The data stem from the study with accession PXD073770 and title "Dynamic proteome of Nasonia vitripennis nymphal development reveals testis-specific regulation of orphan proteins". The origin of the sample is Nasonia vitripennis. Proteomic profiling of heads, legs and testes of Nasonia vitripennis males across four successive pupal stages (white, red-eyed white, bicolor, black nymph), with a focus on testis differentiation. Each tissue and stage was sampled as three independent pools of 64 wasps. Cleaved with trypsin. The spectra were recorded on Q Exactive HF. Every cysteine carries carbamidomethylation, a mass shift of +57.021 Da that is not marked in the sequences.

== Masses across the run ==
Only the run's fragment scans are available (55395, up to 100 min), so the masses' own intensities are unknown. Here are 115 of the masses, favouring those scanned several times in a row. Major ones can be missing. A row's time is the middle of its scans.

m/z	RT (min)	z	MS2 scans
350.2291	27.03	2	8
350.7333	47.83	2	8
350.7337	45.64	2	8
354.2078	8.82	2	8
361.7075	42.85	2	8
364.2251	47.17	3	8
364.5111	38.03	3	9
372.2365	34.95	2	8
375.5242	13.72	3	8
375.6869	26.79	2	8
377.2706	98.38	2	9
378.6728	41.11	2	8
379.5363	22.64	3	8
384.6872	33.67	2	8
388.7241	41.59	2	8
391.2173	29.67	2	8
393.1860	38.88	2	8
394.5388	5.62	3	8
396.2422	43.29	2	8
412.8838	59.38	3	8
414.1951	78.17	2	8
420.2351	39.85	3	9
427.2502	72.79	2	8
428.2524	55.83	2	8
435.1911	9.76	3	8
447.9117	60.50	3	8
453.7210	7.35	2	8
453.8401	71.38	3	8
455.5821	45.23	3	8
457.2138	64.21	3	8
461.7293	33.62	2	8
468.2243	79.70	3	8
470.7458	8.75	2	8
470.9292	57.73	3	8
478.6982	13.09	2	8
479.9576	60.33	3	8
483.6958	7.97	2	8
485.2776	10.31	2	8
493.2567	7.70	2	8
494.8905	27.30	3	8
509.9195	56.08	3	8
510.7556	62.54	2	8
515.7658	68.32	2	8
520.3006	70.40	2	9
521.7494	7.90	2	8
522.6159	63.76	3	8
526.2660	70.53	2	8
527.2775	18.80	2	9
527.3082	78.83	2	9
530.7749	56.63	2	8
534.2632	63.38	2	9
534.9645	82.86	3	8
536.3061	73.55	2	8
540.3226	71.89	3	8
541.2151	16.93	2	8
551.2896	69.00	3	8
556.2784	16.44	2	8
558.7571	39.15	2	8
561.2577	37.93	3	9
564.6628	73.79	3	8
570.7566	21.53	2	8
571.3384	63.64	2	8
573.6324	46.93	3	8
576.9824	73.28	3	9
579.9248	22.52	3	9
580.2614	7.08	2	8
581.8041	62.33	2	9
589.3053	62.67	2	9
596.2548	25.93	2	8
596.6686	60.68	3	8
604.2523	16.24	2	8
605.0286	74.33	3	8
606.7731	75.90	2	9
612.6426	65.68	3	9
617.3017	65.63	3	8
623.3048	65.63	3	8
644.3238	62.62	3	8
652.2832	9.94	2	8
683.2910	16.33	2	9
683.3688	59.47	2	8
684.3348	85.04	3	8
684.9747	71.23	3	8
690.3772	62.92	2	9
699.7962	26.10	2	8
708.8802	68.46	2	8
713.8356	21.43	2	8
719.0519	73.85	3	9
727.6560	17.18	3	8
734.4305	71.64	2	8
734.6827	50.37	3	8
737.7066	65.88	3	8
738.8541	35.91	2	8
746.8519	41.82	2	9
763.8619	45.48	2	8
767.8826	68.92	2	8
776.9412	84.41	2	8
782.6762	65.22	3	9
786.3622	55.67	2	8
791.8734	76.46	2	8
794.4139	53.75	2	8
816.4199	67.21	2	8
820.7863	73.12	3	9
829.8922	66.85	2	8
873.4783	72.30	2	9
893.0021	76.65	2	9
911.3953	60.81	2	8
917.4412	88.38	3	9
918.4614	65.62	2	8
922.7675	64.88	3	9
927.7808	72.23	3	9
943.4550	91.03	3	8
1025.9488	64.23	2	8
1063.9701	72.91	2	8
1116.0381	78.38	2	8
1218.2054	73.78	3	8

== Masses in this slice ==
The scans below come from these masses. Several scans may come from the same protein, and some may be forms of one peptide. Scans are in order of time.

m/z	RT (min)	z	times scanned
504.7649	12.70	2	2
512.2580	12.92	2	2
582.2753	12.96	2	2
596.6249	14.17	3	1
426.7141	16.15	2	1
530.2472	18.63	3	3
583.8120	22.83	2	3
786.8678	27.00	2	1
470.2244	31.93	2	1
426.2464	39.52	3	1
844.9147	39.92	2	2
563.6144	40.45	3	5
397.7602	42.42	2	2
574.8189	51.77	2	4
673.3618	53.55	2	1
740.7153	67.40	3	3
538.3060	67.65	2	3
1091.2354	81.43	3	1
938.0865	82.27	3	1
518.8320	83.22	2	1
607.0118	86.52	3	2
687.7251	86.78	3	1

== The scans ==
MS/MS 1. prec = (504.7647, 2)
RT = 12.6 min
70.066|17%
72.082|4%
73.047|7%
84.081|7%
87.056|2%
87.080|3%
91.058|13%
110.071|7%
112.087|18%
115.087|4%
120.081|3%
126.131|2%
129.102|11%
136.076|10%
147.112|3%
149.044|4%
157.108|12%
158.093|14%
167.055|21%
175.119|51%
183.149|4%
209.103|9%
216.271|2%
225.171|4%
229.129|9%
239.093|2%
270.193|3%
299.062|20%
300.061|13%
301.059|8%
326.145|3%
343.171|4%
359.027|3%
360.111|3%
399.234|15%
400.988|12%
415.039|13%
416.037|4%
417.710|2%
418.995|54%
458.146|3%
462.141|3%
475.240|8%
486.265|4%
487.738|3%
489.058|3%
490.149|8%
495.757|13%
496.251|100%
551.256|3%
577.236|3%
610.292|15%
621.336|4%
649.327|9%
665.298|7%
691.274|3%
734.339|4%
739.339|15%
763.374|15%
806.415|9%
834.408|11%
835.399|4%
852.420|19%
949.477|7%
Plausible peptides:
1. RLESYNAR, confident
Source protein: Dipeptidyl peptidase 3 (100117644, A0A7M7H393)
Fragment assignments: 87.056 = imm(N), 112.087 = imm(R-17), 136.076 = imm(Y), 157.108 = y1-18, 158.093 = y1-17, 175.119 = y1, 229.129 = y2-17, 270.193 = b2, 343.171 = y3-17, 399.234 = b3, 417.710 = b7^2+, 486.265 = b4, 495.757 = prec-18^2+, 496.251 = prec-17^2+, 610.292 = y5, 621.336 = a5, 649.327 = b5, 739.339 = y6, 763.374 = b6, 806.415 = a7, 834.408 = b7, 835.399 = y7-17, 852.420 = y7

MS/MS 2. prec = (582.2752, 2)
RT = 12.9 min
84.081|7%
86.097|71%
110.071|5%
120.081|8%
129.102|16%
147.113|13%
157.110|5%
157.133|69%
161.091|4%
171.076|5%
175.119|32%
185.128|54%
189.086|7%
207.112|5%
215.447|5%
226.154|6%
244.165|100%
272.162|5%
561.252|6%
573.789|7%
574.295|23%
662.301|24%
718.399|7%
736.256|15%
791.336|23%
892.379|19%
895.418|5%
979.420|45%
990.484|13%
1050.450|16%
Plausible peptides:
1. LASTETSDDPK, confident
Source protein: Dipeptidyl peptidase 3 (100117644, A0A7M7H393)
Fragment assignments: 84.081 = imm(K-17), 86.097 = imm(L/I), 129.102 = y1-18, 147.113 = y1, 157.133 = a2, 161.091 = int ST-28, 171.076 = int ST-18, 185.128 = b2, 189.086 = int ST, 226.154 = y2-18, 244.165 = y2, 272.162 = b3, 561.252 = y5, 662.301 = y6, 791.336 = y7, 892.379 = y8, 979.420 = y9, 1050.450 = y10

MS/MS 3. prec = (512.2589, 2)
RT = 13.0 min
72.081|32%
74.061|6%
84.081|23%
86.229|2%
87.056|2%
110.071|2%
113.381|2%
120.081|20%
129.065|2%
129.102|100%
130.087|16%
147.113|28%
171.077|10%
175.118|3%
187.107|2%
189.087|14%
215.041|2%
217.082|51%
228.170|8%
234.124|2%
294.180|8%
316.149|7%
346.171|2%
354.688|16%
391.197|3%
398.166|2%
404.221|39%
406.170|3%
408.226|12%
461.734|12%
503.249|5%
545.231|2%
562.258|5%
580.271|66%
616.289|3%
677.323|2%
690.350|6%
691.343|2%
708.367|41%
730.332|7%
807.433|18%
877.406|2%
Plausible peptides:
1. TDVKGDNFK, confident
Source protein: Dipeptidyl peptidase 3 (100117644, A0A7M7H393)
Fragment assignments: 72.081 = imm(V), 74.061 = a1, 84.081 = imm(K-17), 87.056 = imm(N), 120.081 = imm(F), 129.102 = y1-18, 130.087 = y1-17, 147.113 = y1, 189.087 = a2, 217.082 = b2, 228.170 = int VK, 294.180 = y2, 316.149 = b3, 346.171 = y6-17^2+, 354.688 = y6^2+, 391.197 = y3-17, 404.221 = y7^2+, 408.226 = y3, 461.734 = y8^2+, 503.249 = prec-18^2+, 562.258 = y5-18, 580.271 = y5, 616.289 = b6, 690.350 = y6-18, 691.343 = y6-17, 708.367 = y6, 730.332 = b7, 807.433 = y7, 877.406 = b8

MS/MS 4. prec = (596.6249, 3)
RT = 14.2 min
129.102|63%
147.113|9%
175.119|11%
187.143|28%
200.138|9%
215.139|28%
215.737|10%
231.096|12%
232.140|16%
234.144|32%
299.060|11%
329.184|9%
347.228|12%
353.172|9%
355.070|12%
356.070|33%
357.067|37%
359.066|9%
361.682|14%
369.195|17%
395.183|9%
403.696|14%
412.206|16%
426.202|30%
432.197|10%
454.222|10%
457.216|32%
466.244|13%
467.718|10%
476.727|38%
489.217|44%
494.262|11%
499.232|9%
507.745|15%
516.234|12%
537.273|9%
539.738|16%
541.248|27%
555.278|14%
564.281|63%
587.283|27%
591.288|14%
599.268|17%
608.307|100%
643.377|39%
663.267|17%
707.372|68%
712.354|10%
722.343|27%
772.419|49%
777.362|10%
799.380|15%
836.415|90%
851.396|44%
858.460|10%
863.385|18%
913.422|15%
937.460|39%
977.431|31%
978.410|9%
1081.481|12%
Plausible peptides:
1. AKEHAANETEVNM[Oxidation]ISK, confident
Source protein: Dipeptidyl peptidase 3 (100117644, A0A7M7H393)
Fragment assignments: 129.102 = y1-18, 147.113 = y1, 200.138 = b2, 231.096 = int ET, 234.144 = y2, 329.184 = b3, 347.228 = y3, 353.172 = b7-17^2+, 361.682 = b7^2+, 426.202 = b8^2+, 466.244 = b4, 467.718 = b9-18^2+, 476.727 = b9^2+, 494.262 = y4, 537.273 = b5, 541.248 = b10^2+, 591.288 = b6-17, 608.307 = b6, 643.377 = y6-64, 707.372 = y6, 772.419 = y7-64, 836.415 = y7, 851.396 = b8, 937.460 = y8, 1081.481 = b10
Looks chimeric with: LTNSLM[Oxidation]M[Oxidation]HGR (2+, m/z 596.28): 175.119 = y1, 215.139 = b2, 232.140 = y2, 369.195 = y3, 516.234 = y4, 663.267 = y5, 863.385 = y7, 977.431 = y8

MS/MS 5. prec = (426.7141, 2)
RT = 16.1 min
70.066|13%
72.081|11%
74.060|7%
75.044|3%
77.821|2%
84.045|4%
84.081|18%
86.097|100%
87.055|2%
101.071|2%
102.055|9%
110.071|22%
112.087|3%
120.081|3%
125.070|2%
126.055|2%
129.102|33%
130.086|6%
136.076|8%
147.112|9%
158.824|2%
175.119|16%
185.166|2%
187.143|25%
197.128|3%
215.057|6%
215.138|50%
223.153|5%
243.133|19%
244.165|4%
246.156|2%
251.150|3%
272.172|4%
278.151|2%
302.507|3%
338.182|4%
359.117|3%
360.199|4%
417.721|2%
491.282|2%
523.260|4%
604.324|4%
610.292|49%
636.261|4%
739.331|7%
Relative to scan 1, the neutral mass is about 156.10 Da lighter. The peaks in common include scan 1's y1, y5 and y6. Shifted by that mass: that scan's b3 to 243.133 (b2 here).
Plausible peptides:
1. LESYNAR, confident
Source protein: Dipeptidyl peptidase 3 (100117644, A0A7M7H393)
Fragment assignments: 84.045 = imm(E-18), 86.097 = imm(L/I), 87.055 = imm(N), 102.055 = imm(E), 112.087 = imm(R-17), 136.076 = imm(Y), 175.119 = y1, 215.138 = a2, 243.133 = b2, 246.156 = y2, 360.199 = y3, 523.260 = y4, 610.292 = y5, 739.331 = y6

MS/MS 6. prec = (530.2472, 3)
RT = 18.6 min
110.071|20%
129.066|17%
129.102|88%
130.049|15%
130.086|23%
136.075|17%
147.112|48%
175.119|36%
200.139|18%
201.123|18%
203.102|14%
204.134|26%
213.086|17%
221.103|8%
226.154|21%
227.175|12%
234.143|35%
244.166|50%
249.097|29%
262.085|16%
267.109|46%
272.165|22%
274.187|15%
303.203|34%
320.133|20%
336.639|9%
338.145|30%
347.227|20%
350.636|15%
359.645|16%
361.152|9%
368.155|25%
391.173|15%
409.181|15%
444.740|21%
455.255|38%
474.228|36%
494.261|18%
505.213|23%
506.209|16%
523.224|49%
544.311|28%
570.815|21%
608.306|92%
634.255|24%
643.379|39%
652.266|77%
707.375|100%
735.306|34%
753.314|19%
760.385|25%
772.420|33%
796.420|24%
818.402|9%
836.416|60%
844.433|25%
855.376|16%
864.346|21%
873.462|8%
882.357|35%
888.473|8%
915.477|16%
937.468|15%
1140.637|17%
Relative to scan 4, the neutral mass is about 199.13 Da lighter. The peaks in common include that scan's y1, y2, y3, y4, y6, y7 and y8. Moved by the same mass: that scan's b4 to 267.109 (b2 here), b5 to 338.145 (b3 here), b6 to 409.181 (b4 here), b8 to 652.266 (b6 here), b10 to 882.357 (b8 here).
Plausible peptides:
1. EHAANETEVNM[Oxidation]ISK, confident
Source protein: Dipeptidyl peptidase 3 (100117644, A0A7M7H393)
Fragment assignments: 110.071 = imm(H), 129.102 = y1-18, 130.086 = y1-17, 147.112 = y1, 201.123 = int IS, 234.143 = y2, 249.097 = b2-18, 262.085 = int NM[Oxidation], 267.109 = b2, 320.133 = b3-18, 338.145 = b3, 347.227 = y3, 361.152 = int VNM[Oxidation], 368.155 = b7-18^2+, 391.173 = b4-18, 409.181 = b4, 494.261 = y4, 505.213 = b5-18, 523.224 = b5, 544.311 = y5-64, 608.306 = y5, 634.255 = b6-18, 643.379 = y6-64, 652.266 = b6, 707.375 = y6, 735.306 = b7-18, 753.314 = b7, 772.420 = y7-64, 818.402 = y7-18, 836.416 = y7, 864.346 = b8-18, 873.462 = y8-64, 882.357 = b8, 937.468 = y8

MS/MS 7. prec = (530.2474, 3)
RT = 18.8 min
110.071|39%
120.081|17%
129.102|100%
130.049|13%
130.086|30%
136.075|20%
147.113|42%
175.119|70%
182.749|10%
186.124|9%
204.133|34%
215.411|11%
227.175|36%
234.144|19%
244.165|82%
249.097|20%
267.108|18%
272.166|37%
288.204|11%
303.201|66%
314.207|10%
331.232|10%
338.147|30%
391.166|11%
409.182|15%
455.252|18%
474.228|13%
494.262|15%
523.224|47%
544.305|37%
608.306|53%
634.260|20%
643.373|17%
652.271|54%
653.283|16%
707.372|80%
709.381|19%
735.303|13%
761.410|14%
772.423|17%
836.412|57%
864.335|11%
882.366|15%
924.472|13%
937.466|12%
The same precursor as scan 6 and at about the same time. The peaks in common include scan 6's b8, y1, y2, y4, y5, y6, y7 and y8.
Plausible peptides:
1. EHAANETEVNM[Oxidation]ISK, confident
Source protein: Dipeptidyl peptidase 3 (100117644, A0A7M7H393)
Fragment assignments: 110.071 = imm(H), 129.102 = y1-18, 130.086 = y1-17, 147.113 = y1, 234.144 = y2, 249.097 = b2-18, 267.108 = b2, 338.147 = b3, 391.166 = b4-18, 409.182 = b4, 494.262 = y4, 523.224 = b5, 544.305 = y5-64, 608.306 = y5, 634.260 = b6-18, 643.373 = y6-64, 652.271 = b6, 707.372 = y6, 735.303 = b7-18, 772.423 = y7-64, 836.412 = y7, 864.335 = b8-18, 882.366 = b8, 937.466 = y8

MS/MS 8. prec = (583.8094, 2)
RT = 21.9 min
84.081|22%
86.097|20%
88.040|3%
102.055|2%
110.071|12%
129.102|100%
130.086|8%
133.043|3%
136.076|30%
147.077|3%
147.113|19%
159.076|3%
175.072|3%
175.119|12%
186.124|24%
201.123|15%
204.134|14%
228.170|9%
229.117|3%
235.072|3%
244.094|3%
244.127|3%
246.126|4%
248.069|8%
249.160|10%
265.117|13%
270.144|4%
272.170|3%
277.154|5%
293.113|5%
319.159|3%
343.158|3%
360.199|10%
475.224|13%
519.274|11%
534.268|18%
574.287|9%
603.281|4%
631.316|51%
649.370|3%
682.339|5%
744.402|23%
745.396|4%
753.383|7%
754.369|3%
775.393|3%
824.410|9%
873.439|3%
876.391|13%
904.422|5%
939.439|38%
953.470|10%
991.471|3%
Plausible peptides:
1. VKDAAYSLDGK, fairly confident
Source protein: Dipeptidyl peptidase 3 (100117644, A0A7M7H393)
Fragment assignments: 84.081 = imm(K-17), 86.097 = imm(L/I), 88.040 = imm(D), 129.102 = y1-18, 130.086 = y1-17, 136.076 = imm(Y), 147.113 = y1, 186.124 = y2-18, 204.134 = y2, 228.170 = b2, 319.159 = y3, 519.274 = y5, 534.268 = y10^2+, 631.316 = b6-17, 682.339 = y6, 753.383 = y7, 824.410 = y8, 939.439 = y9
Looks chimeric with: SSSCIGVDANR (2+, m/z 583.27): 175.072 = b2, 175.119 = y1, 360.199 = y3, 475.224 = y4, 744.402 = y7, 904.422 = y8

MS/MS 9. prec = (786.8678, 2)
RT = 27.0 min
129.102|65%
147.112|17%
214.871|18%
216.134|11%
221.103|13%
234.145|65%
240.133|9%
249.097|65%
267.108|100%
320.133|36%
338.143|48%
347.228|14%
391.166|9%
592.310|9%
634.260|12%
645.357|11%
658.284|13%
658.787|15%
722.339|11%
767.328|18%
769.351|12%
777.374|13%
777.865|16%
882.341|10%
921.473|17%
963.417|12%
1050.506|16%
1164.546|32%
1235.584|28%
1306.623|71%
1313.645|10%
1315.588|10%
Relative to scan 6, this peptide measures about 16.00 Da lighter. The peaks in common include scan 6's b2, b3, b8, y1, y2 and y3. Shifted by that mass: that scan's y5 to 592.310, y8 to 921.473.
Plausible peptides:
1. EHAANETEVNMISK, confident
Source protein: Dipeptidyl peptidase 3 (100117644, A0A7M7H393)
Fragment assignments: 129.102 = y1-18, 147.112 = y1, 216.134 = y2-18, 234.145 = y2, 249.097 = b2-18, 267.108 = b2, 320.133 = b3-18, 338.143 = b3, 347.228 = y3, 391.166 = b4-18, 592.310 = y5, 634.260 = b6-18, 722.339 = y13^2+, 777.865 = prec-18^2+, 882.341 = b8, 921.473 = y8, 963.417 = b9-18, 1050.506 = y9, 1164.546 = y10, 1235.584 = y11, 1306.623 = y12

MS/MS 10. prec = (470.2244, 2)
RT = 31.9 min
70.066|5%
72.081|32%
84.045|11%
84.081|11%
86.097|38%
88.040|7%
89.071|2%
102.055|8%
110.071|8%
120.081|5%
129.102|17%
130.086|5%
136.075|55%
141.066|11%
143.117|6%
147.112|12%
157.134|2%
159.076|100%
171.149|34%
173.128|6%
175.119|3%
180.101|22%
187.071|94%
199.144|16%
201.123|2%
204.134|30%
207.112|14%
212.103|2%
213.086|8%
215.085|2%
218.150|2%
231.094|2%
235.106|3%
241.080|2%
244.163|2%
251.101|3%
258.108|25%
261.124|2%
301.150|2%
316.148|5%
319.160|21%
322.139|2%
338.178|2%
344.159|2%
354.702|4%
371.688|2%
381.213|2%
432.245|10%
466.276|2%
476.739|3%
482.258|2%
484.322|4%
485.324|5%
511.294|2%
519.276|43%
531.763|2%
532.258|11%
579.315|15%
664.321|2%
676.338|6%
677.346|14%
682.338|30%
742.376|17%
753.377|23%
Against scan 8, the neutral mass is about 227.17 Da lighter. Recurring here: that scan's y1, y2, y3, y5, y6 and y7.
Plausible peptides:
1. DAAYSLDGK, confident
Source protein: Dipeptidyl peptidase 3 (100117644, A0A7M7H393)
Fragment assignments: 84.081 = imm(K-17), 86.097 = imm(L/I), 88.040 = a1, 129.102 = y1-18, 130.086 = y1-17, 136.075 = imm(Y), 147.112 = y1, 159.076 = a2, 173.128 = int SL-28, 187.071 = b2, 201.123 = int SL, 204.134 = y2, 207.112 = int AY-28, 235.106 = int AY, 251.101 = int YS, 258.108 = b3, 301.150 = y3-18, 316.148 = int SLD, 319.160 = y3, 322.139 = int AYS, 432.245 = y4, 519.276 = y5, 682.338 = y6, 753.377 = y7

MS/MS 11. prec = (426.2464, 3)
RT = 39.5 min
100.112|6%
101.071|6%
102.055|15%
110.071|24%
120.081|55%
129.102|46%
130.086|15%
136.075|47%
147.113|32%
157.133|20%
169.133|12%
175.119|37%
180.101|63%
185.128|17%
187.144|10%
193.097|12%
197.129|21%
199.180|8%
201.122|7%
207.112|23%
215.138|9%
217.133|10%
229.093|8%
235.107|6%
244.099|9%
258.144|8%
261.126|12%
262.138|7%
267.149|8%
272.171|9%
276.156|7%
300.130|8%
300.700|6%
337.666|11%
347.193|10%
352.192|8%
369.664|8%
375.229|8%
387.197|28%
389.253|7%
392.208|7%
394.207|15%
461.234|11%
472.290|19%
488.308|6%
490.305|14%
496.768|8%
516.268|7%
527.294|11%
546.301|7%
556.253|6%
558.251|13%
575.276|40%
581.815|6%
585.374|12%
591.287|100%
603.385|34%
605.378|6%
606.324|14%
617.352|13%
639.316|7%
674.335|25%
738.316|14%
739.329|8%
Plausible peptides:
1. KFLTLVNNAEK, confident
Source protein: Dipeptidyl peptidase 3 (100117644, A0A7M7H393)
Fragment assignments: 102.055 = imm(E), 120.081 = imm(F), 129.102 = y1-18, 130.086 = y1-17, 147.113 = y1, 258.144 = y2-18, 276.156 = y2, 300.130 = int NNA, 347.193 = y3, 389.253 = b3, 461.234 = y4, 472.290 = b4-18, 490.305 = b4, 558.251 = y5-17, 575.276 = y5, 585.374 = b5-18, 603.385 = b5, 674.335 = y6

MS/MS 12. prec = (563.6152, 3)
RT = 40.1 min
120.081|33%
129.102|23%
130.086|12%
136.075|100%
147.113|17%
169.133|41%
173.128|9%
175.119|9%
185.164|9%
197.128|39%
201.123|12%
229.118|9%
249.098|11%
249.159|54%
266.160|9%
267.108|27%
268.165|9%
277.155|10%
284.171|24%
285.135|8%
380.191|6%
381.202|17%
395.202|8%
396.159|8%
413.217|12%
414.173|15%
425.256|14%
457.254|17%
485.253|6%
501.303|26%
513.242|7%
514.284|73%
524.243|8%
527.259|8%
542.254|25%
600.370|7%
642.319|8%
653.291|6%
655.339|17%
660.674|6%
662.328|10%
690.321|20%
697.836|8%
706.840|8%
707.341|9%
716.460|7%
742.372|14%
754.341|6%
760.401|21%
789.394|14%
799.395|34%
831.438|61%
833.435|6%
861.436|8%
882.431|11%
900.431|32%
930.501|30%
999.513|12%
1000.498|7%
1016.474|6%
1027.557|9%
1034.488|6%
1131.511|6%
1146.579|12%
Plausible peptides:
1. YIEHFVTGSLEEHK, confident
Source protein: Dipeptidyl peptidase 3 (100117644, A0A7M7H393)
Fragment assignments: 120.081 = imm(F), 129.102 = y1-18, 130.086 = y1-17, 136.075 = imm(Y), 147.113 = y1, 173.128 = int VT-28, 201.123 = int VT, 249.098 = int EH-18, 249.159 = a2, 266.160 = y2-18, 267.108 = int EH, 277.155 = b2, 284.171 = y2, 285.135 = int HF, 380.191 = int IEH, 395.202 = b6^2+, 413.217 = y3, 485.253 = int HFVT, 513.242 = int EHFV, 524.243 = y4-18, 527.259 = int IEHF, 542.254 = y4, 642.319 = y11^2+, 655.339 = y5, 662.328 = a5, 690.321 = b5, 697.836 = y12-18^2+, 706.840 = y12^2+, 707.341 = y12^2+ isotope, 742.372 = y6, 789.394 = b6, 799.395 = y7, 882.431 = y8-18, 900.431 = y8, 999.513 = y9, 1016.474 = b9-18, 1034.488 = b9, 1146.579 = y10
Looks chimeric with: VPVACVPTGVK (2+, m/z 563.82): 197.128 = b2, 501.303 = y5, 600.370 = y6, 760.401 = y7, 831.438 = y8, 930.501 = y9, 1027.557 = y10

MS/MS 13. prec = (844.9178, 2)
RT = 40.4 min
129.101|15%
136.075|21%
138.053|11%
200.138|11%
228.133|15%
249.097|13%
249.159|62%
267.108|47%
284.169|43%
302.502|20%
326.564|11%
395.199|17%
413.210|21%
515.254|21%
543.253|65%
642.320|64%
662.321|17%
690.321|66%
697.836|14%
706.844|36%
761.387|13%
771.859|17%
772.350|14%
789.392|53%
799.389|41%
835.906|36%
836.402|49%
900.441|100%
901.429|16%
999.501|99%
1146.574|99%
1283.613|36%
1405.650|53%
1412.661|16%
The same neutral mass as scan 12, at another charge and at about the same time. Recurring here: that scan's y2, y3, y7, y8, y9, y10, y11^2+ and y12^2+.
Plausible peptides:
1. YIEHFVTGSLEEHK, confident
Source protein: Dipeptidyl peptidase 3 (100117644, A0A7M7H393)
Fragment assignments: 129.101 = y1-18, 136.075 = imm(Y), 249.097 = int EH-18, 249.159 = a2, 267.108 = int EH, 284.169 = y2, 395.199 = y3-18, 413.210 = y3, 515.254 = a4, 543.253 = b4, 642.320 = y11^2+, 662.321 = a5, 690.321 = b5, 697.836 = y12-18^2+, 706.844 = y12^2+, 771.859 = b13^2+, 789.392 = b6, 799.389 = y7, 835.906 = prec-18^2+, 836.402 = prec-17^2+, 900.441 = y8, 999.501 = y9, 1146.574 = y10, 1283.613 = y11, 1405.650 = b12, 1412.661 = y12

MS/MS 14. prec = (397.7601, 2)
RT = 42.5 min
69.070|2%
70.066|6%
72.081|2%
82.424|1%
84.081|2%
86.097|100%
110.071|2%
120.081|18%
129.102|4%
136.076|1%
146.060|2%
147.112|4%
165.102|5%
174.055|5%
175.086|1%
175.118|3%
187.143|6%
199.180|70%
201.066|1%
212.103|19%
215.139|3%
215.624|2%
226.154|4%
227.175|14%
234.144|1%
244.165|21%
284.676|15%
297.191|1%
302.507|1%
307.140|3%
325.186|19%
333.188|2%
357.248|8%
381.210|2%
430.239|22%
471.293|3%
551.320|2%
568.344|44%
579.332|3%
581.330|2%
Plausible peptides:
1. IIPNLPK, fairly confident
Source protein: Dipeptidyl peptidase 3 (100117644, A0A7M7H393)
Fragment assignments: 70.066 = imm(P), 84.081 = imm(K-17), 86.097 = imm(L/I), 129.102 = y1-18, 147.112 = y1, 199.180 = a2, 212.103 = int PN, 226.154 = y2-18, 227.175 = b2, 244.165 = y2, 284.676 = y5^2+, 325.186 = int IPN, 357.248 = y3, 471.293 = y4, 551.320 = y5-17, 568.344 = y5

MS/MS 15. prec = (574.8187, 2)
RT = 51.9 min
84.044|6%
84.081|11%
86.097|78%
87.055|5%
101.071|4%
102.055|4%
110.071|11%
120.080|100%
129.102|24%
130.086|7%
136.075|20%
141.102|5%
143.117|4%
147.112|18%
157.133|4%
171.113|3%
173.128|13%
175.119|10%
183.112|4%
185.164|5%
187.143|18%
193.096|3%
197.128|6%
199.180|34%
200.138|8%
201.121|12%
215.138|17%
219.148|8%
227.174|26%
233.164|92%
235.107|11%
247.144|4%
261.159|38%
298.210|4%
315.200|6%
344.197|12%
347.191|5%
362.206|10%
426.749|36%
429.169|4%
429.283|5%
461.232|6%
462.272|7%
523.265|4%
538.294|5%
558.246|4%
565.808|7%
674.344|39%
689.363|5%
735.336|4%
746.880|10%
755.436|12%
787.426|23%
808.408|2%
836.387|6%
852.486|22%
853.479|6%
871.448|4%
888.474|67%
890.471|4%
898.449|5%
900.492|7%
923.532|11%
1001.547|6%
Relative to scan 11, this peptide measures about 128.09 Da lighter. Recurring here: that scan's y1, y3, y4 and y6. Moved by the same mass: scan 11's b3 to 261.159 (b2 here), b4 to 362.206 (b3 here).
Plausible peptides:
1. FLTLVNNAEK, confident
Source protein: Dipeptidyl peptidase 3 (100117644, A0A7M7H393)
Fragment assignments: 84.044 = imm(E-18), 84.081 = imm(K-17), 86.097 = imm(L/I), 87.055 = imm(N), 102.055 = imm(E), 120.080 = imm(F), 129.102 = y1-18, 130.086 = y1-17, 147.112 = y1, 187.143 = int LT-28, 197.128 = int LT-18, 215.138 = int LT, 233.164 = a2, 261.159 = b2, 344.197 = b3-18, 347.191 = y3, 362.206 = b3, 429.169 = int NNAE, 461.232 = y4, 558.246 = y5-17, 565.808 = prec-18^2+, 674.344 = y6, 787.426 = y7, 871.448 = y8-17, 888.474 = y8

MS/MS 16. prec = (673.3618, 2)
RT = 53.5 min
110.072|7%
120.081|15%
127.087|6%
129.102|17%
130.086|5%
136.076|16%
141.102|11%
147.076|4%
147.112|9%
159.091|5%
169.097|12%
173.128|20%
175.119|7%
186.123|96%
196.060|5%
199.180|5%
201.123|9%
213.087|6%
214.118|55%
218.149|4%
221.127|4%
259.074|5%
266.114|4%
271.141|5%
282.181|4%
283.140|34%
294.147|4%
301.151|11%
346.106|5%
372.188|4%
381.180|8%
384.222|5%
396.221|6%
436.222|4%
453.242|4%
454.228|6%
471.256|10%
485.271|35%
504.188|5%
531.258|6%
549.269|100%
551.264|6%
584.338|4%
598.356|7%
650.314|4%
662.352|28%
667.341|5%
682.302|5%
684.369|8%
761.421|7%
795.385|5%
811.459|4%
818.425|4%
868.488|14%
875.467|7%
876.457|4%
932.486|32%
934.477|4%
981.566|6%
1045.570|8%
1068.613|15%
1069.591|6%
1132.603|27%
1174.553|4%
Plausible peptides:
1. NVSLGNVIPASM[Oxidation]K, confident
Source protein: Dipeptidyl peptidase 3 (100117644, A0A7M7H393)
Fragment assignments: 129.102 = y1-18, 130.086 = y1-17, 141.102 = int PA-28, 147.112 = y1, 169.097 = int PA, 173.128 = int SL-28, 186.123 = a2, 201.123 = int SL, 214.118 = b2, 271.141 = int GNV, 282.181 = int IPA, 283.140 = b3-18, 294.147 = y2, 301.151 = b3, 372.188 = int SLGN, 381.180 = y3, 384.222 = int LGNV, 396.221 = b4-18, 453.242 = b5-18, 454.228 = b5-17, 471.256 = b5, 485.271 = y5-64, 531.258 = y5-18, 549.269 = y5, 598.356 = y6-64, 662.352 = y6, 667.341 = b7-17, 684.369 = b7, 761.421 = y7, 868.488 = y9-64, 875.467 = y8, 932.486 = y9, 981.566 = y10-64, 1045.570 = y10, 1132.603 = y11

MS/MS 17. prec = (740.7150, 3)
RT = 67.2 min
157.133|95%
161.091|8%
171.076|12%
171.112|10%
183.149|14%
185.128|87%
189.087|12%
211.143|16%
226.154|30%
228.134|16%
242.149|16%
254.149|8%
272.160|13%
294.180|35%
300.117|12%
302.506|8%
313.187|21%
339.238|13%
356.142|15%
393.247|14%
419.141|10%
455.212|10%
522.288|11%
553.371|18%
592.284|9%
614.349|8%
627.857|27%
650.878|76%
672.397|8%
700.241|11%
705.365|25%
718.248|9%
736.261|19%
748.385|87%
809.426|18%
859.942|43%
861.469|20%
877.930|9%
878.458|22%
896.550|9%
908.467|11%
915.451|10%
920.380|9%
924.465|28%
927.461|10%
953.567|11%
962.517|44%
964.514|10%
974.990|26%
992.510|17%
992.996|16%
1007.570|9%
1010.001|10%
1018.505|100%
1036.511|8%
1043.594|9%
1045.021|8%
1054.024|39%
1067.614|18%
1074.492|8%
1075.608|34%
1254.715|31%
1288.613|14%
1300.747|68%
Compared with scan 2, the neutral mass is about 1056.59 Da heavier. Shared peaks include scan 2's b2 and b3. Moved by the same mass: scan 2's y2 to 1300.747 (y11 here).
Plausible peptides:
1. LASTETSDDPKITLPEEVFK, confident
Source protein: Dipeptidyl peptidase 3 (100117644, A0A7M7H393)
Fragment assignments: 157.133 = a2, 161.091 = int ST-28, 171.076 = int ST-18, 183.149 = int LP-28, 185.128 = b2, 189.087 = int ST, 211.143 = int LP, 226.154 = int PK, 254.149 = b3-18, 272.160 = b3, 294.180 = y2, 339.238 = int PKI, 356.142 = int PEE, 393.247 = y3, 419.141 = int TSDD, 455.212 = int PEEV, 522.288 = y4, 553.371 = int PKITL, 650.878 = y11^2+, 748.385 = y6, 809.426 = y14^2+, 859.942 = y15^2+, 861.469 = y7, 915.451 = y16-18^2+, 920.380 = b9, 924.465 = y16^2+, 962.517 = y8, 974.990 = y17^2+, 1018.505 = y18^2+, 1045.021 = y19-18^2+, 1054.024 = y19^2+, 1075.608 = y9, 1300.747 = y11

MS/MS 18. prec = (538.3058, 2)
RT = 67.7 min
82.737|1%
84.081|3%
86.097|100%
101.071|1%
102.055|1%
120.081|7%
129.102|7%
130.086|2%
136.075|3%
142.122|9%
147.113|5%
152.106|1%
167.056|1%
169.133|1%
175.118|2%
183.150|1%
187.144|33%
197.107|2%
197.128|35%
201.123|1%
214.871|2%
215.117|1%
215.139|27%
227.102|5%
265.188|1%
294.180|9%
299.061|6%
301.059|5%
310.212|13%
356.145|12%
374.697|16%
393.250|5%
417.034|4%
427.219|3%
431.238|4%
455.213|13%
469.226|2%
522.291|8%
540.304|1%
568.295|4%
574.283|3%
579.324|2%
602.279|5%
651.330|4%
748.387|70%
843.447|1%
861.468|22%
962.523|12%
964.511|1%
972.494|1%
Compared with scan 17, the neutral mass is about 1144.53 Da lighter. Recurring here: that scan's y2, y3, y4, y6, y7 and y8.
Plausible peptides:
1. ITLPEEVFK, confident
Source protein: Dipeptidyl peptidase 3 (100117644, A0A7M7H393)
Fragment assignments: 84.081 = imm(K-17), 86.097 = imm(L/I), 102.055 = imm(E), 120.081 = imm(F), 129.102 = y1-18, 130.086 = y1-17, 147.113 = y1, 187.144 = a2, 197.128 = b2-18, 215.139 = b2, 227.102 = int PE, 294.180 = y2, 310.212 = b3-18, 356.145 = int PEE, 374.697 = y6^2+, 393.250 = y3, 431.238 = y7^2+, 455.213 = int PEEV, 469.226 = int LPEE, 522.291 = y4, 602.279 = int PEEVF, 651.330 = y5, 748.387 = y6, 861.468 = y7, 962.523 = y8

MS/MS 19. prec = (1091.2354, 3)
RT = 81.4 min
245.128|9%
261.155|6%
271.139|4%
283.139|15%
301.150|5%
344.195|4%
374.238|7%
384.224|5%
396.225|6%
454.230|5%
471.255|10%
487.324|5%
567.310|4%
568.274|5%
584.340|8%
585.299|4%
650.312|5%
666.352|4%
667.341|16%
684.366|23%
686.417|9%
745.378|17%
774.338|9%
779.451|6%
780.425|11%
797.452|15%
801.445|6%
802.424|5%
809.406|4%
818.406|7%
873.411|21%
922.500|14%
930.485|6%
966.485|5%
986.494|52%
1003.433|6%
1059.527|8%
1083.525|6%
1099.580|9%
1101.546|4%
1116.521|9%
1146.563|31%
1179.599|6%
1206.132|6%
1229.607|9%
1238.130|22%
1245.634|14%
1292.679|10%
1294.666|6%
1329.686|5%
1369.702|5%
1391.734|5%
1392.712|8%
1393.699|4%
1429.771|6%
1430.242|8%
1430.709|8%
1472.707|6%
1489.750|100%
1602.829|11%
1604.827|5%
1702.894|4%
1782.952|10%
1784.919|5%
Compared with scan 16, this peptide measures about 1925.98 Da heavier. The peaks in common include that scan's b3, b5 and b7.
Plausible peptides:
1. NVSLGNVIPASM[Oxidation]KQDVIPFVSEEDQALLNK, confident
Source protein: Dipeptidyl peptidase 3 (100117644, A0A7M7H393)
Fragment assignments: 245.128 = int PF, 261.155 = y2, 271.139 = int GNV, 283.139 = b3-18, 301.150 = b3, 344.195 = int PFV, 374.238 = y3, 384.224 = int LGNV, 396.225 = b4-18, 454.230 = b5-17, 471.255 = b5, 487.324 = y4, 568.274 = b6-17, 585.299 = b6, 666.352 = b7-18, 667.341 = b7-17, 684.366 = b7, 686.417 = y6, 745.378 = y13^2+, 780.425 = b8-17, 797.452 = b8, 801.445 = y7, 930.485 = y8, 1059.527 = y9, 1101.546 = y19-18^2+, 1146.563 = y10, 1206.132 = y22-64^2+, 1229.607 = y22-17^2+, 1238.130 = y22^2+, 1245.634 = y11, 1294.666 = y23^2+, 1392.712 = y12, 1489.750 = y13, 1602.829 = y14, 1782.952 = b17

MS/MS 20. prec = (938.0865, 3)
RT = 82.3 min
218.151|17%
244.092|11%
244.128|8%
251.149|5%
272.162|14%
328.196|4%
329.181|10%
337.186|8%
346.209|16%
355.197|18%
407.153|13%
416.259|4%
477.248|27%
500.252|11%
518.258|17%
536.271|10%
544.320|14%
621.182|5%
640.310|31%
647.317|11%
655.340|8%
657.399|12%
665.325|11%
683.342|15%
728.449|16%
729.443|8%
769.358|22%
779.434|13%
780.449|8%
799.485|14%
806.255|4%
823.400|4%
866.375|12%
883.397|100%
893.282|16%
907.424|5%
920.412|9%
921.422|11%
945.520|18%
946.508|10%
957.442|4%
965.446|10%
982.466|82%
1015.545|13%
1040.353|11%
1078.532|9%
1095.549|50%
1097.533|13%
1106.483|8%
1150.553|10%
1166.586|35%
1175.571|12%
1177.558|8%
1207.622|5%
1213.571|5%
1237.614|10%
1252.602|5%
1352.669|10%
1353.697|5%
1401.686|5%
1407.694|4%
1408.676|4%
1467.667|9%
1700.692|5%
Plausible peptides:
1. GITTYFSANCTEDDAALVNEYMQAK, confident
Source protein: Dipeptidyl peptidase 3 (100117644, A0A7M7H393)
Fragment assignments: 218.151 = y2, 244.092 = int NE, 272.162 = b3, 328.196 = y3-18, 329.181 = y3-17, 346.209 = y3, 355.197 = b4-18, 477.248 = y4, 518.258 = b5-18, 536.271 = b5, 640.310 = y5, 655.340 = a6, 665.325 = b6-18, 683.342 = b6, 769.358 = y6, 823.400 = b8-18, 866.375 = y7-17, 883.397 = y7, 920.412 = y16-18^2+, 965.446 = y8-17, 982.466 = y8, 1078.532 = y9-17, 1095.549 = y9, 1166.586 = y10, 1237.614 = y11, 1352.669 = y12, 1467.667 = y13, 1700.692 = b16-17

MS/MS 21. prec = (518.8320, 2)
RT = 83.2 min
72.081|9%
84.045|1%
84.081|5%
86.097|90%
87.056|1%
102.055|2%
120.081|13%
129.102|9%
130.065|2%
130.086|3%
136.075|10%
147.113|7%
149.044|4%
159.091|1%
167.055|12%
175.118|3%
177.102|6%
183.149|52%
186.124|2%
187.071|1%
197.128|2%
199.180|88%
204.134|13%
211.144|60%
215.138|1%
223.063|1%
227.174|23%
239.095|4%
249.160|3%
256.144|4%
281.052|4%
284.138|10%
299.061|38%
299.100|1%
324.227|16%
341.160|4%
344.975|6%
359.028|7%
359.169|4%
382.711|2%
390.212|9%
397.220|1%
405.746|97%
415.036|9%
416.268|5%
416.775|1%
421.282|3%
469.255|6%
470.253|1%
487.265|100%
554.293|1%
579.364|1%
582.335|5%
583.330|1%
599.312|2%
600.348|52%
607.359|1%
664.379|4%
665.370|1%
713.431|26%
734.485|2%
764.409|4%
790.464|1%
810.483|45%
Plausible peptides:
1. LLPLLPWGK, confident
Source protein: Dipeptidyl peptidase 3 (100117644, A0A7M7H393)
Fragment assignments: 84.081 = imm(K-17), 86.097 = imm(L/I), 129.102 = y1-18, 130.086 = y1-17, 147.113 = y1, 159.091 = imm(W), 183.149 = int LP-28, 186.124 = y2-18, 199.180 = a2, 204.134 = y2, 211.144 = int LP, 227.174 = b2, 256.144 = int PW-28, 284.138 = int PW, 324.227 = b3, 341.160 = int PWG, 390.212 = y3, 397.220 = int LPW, 405.746 = y7^2+, 421.282 = int PLLP, 469.255 = y4-18, 487.265 = y4, 600.348 = y5, 607.359 = int PLLPW, 664.379 = int PLLPWG, 713.431 = y6, 810.483 = y7

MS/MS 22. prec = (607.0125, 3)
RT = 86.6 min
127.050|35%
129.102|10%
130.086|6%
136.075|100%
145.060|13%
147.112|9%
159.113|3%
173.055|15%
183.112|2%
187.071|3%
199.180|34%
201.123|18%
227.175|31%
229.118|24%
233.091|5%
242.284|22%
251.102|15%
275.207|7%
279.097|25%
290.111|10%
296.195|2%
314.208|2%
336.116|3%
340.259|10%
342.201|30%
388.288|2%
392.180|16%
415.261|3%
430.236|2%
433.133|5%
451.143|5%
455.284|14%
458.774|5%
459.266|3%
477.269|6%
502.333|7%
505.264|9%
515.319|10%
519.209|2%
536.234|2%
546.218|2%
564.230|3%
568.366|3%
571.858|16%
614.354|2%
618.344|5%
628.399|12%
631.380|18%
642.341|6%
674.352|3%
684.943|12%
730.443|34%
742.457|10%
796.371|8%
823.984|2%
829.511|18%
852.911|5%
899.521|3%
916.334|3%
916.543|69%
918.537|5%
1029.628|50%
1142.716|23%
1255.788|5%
Plausible peptides:
1. GDYDLLLLSVVENLKK, confident
Source protein: Dipeptidyl peptidase 3 (100117644, A0A7M7H393)
Fragment assignments: 129.102 = y1-18, 130.086 = y1-17, 136.075 = imm(Y), 145.060 = a2, 147.112 = y1, 173.055 = b2, 183.112 = int LS-18, 199.180 = int LL-28, 201.123 = int LS, 227.175 = int LL, 229.118 = int DL, 251.102 = int DY-28, 275.207 = y2, 279.097 = int DY, 296.195 = int LLS-18, 314.208 = int LLS, 336.116 = b3, 340.259 = int LLL, 342.201 = int DLL, 388.288 = y3, 392.180 = int YDL, 415.261 = y7^2+, 433.133 = b4-18, 451.143 = b4, 455.284 = int DLLL, 458.774 = y8^2+, 502.333 = y4, 505.264 = int YDLL, 515.319 = y9^2+, 536.234 = a5, 546.218 = b5-18, 564.230 = b5, 571.858 = y10^2+, 614.354 = y5-17, 628.399 = y11^2+, 631.380 = y5, 684.943 = y12^2+, 730.443 = y6, 742.457 = y13^2+, 823.984 = y14^2+, 829.511 = y7, 899.521 = y8-17, 916.543 = y8, 1029.628 = y9, 1142.716 = y10, 1255.788 = y11

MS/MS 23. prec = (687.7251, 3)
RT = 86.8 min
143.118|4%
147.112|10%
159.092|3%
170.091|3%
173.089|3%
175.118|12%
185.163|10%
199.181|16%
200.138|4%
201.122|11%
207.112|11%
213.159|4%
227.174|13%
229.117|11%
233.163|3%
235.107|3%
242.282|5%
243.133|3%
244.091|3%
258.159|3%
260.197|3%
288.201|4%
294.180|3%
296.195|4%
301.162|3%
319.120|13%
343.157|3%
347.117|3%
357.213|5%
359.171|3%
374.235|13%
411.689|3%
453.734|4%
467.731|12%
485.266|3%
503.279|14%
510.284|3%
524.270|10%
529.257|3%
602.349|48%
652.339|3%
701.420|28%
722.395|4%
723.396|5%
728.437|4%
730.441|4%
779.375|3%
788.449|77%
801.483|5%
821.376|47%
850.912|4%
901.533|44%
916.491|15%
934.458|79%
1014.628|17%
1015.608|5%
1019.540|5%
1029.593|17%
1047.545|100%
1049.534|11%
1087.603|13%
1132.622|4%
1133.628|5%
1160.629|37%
Plausible peptides:
1. ITRGDYDLLLLSVVENLK, confident
Source protein: Dipeptidyl peptidase 3 (100117644, A0A7M7H393)
Fragment assignments: 147.112 = y1, 199.181 = int LL-28, 201.122 = int LS, 227.174 = int LL, 229.117 = int DL, 244.091 = int EN, 260.197 = y2, 357.213 = y3-17, 374.235 = y3, 467.731 = b8^2+, 485.266 = y4-18, 503.279 = y4, 524.270 = b9^2+, 602.349 = y5, 701.420 = y6, 788.449 = y7, 821.376 = b7, 901.533 = y8, 934.458 = b8, 1014.628 = y9, 1047.545 = b9, 1160.629 = b10

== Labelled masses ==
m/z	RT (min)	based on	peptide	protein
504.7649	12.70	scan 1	RLESYNAR	Dipeptidyl peptidase 3 (A0A7M7H393)
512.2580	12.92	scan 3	TDVKGDNFK	Dipeptidyl peptidase 3 (A0A7M7H393)
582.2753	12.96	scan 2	LASTETSDDPK	Dipeptidyl peptidase 3 (A0A7M7H393)
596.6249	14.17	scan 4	AKEHAANETEVNM[Oxidation]ISK	Dipeptidyl peptidase 3 (A0A7M7H393)
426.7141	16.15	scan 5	LESYNAR	Dipeptidyl peptidase 3 (A0A7M7H393)
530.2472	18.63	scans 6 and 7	EHAANETEVNM[Oxidation]ISK	Dipeptidyl peptidase 3 (A0A7M7H393)
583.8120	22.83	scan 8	VKDAAYSLDGK	Dipeptidyl peptidase 3 (A0A7M7H393)
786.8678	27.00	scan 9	EHAANETEVNMISK	Dipeptidyl peptidase 3 (A0A7M7H393)
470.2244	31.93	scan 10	DAAYSLDGK	Dipeptidyl peptidase 3 (A0A7M7H393)
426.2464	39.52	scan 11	KFLTLVNNAEK	Dipeptidyl peptidase 3 (A0A7M7H393)
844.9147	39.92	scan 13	YIEHFVTGSLEEHK	Dipeptidyl peptidase 3 (A0A7M7H393)
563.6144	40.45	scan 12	YIEHFVTGSLEEHK	Dipeptidyl peptidase 3 (A0A7M7H393)
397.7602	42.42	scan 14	IIPNLPK	Dipeptidyl peptidase 3 (A0A7M7H393)
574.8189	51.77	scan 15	FLTLVNNAEK	Dipeptidyl peptidase 3 (A0A7M7H393)
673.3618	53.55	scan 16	NVSLGNVIPASM[Oxidation]K	Dipeptidyl peptidase 3 (A0A7M7H393)
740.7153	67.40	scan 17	LASTETSDDPKITLPEEVFK	Dipeptidyl peptidase 3 (A0A7M7H393)
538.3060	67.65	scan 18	ITLPEEVFK	Dipeptidyl peptidase 3 (A0A7M7H393)
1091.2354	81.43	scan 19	NVSLGNVIPASM[Oxidation]KQDVIPFVSEEDQALLNK	Dipeptidyl peptidase 3 (A0A7M7H393)
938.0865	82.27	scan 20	GITTYFSANCTEDDAALVNEYMQAK	Dipeptidyl peptidase 3 (A0A7M7H393)
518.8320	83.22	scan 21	LLPLLPWGK	Dipeptidyl peptidase 3 (A0A7M7H393)
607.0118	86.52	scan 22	GDYDLLLLSVVENLKK	Dipeptidyl peptidase 3 (A0A7M7H393)
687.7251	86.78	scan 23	ITRGDYDLLLLSVVENLK	Dipeptidyl peptidase 3 (A0A7M7H393)

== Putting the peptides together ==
- Scans 1, 2, 3, 4, 5, 6, 7, 8, 9, 10, 11, 12, 13, 14, 15, 16, 17, 18, 19, 20, 21, 22 and 23: 20 peptides of Dipeptidyl peptidase 3 (100117644, A0A7M7H393). These scans cover residues 170-176, 203-213, 223-255, 259-267, 274-293, 299-347, 395-414 and 459-488 of its 781 residues.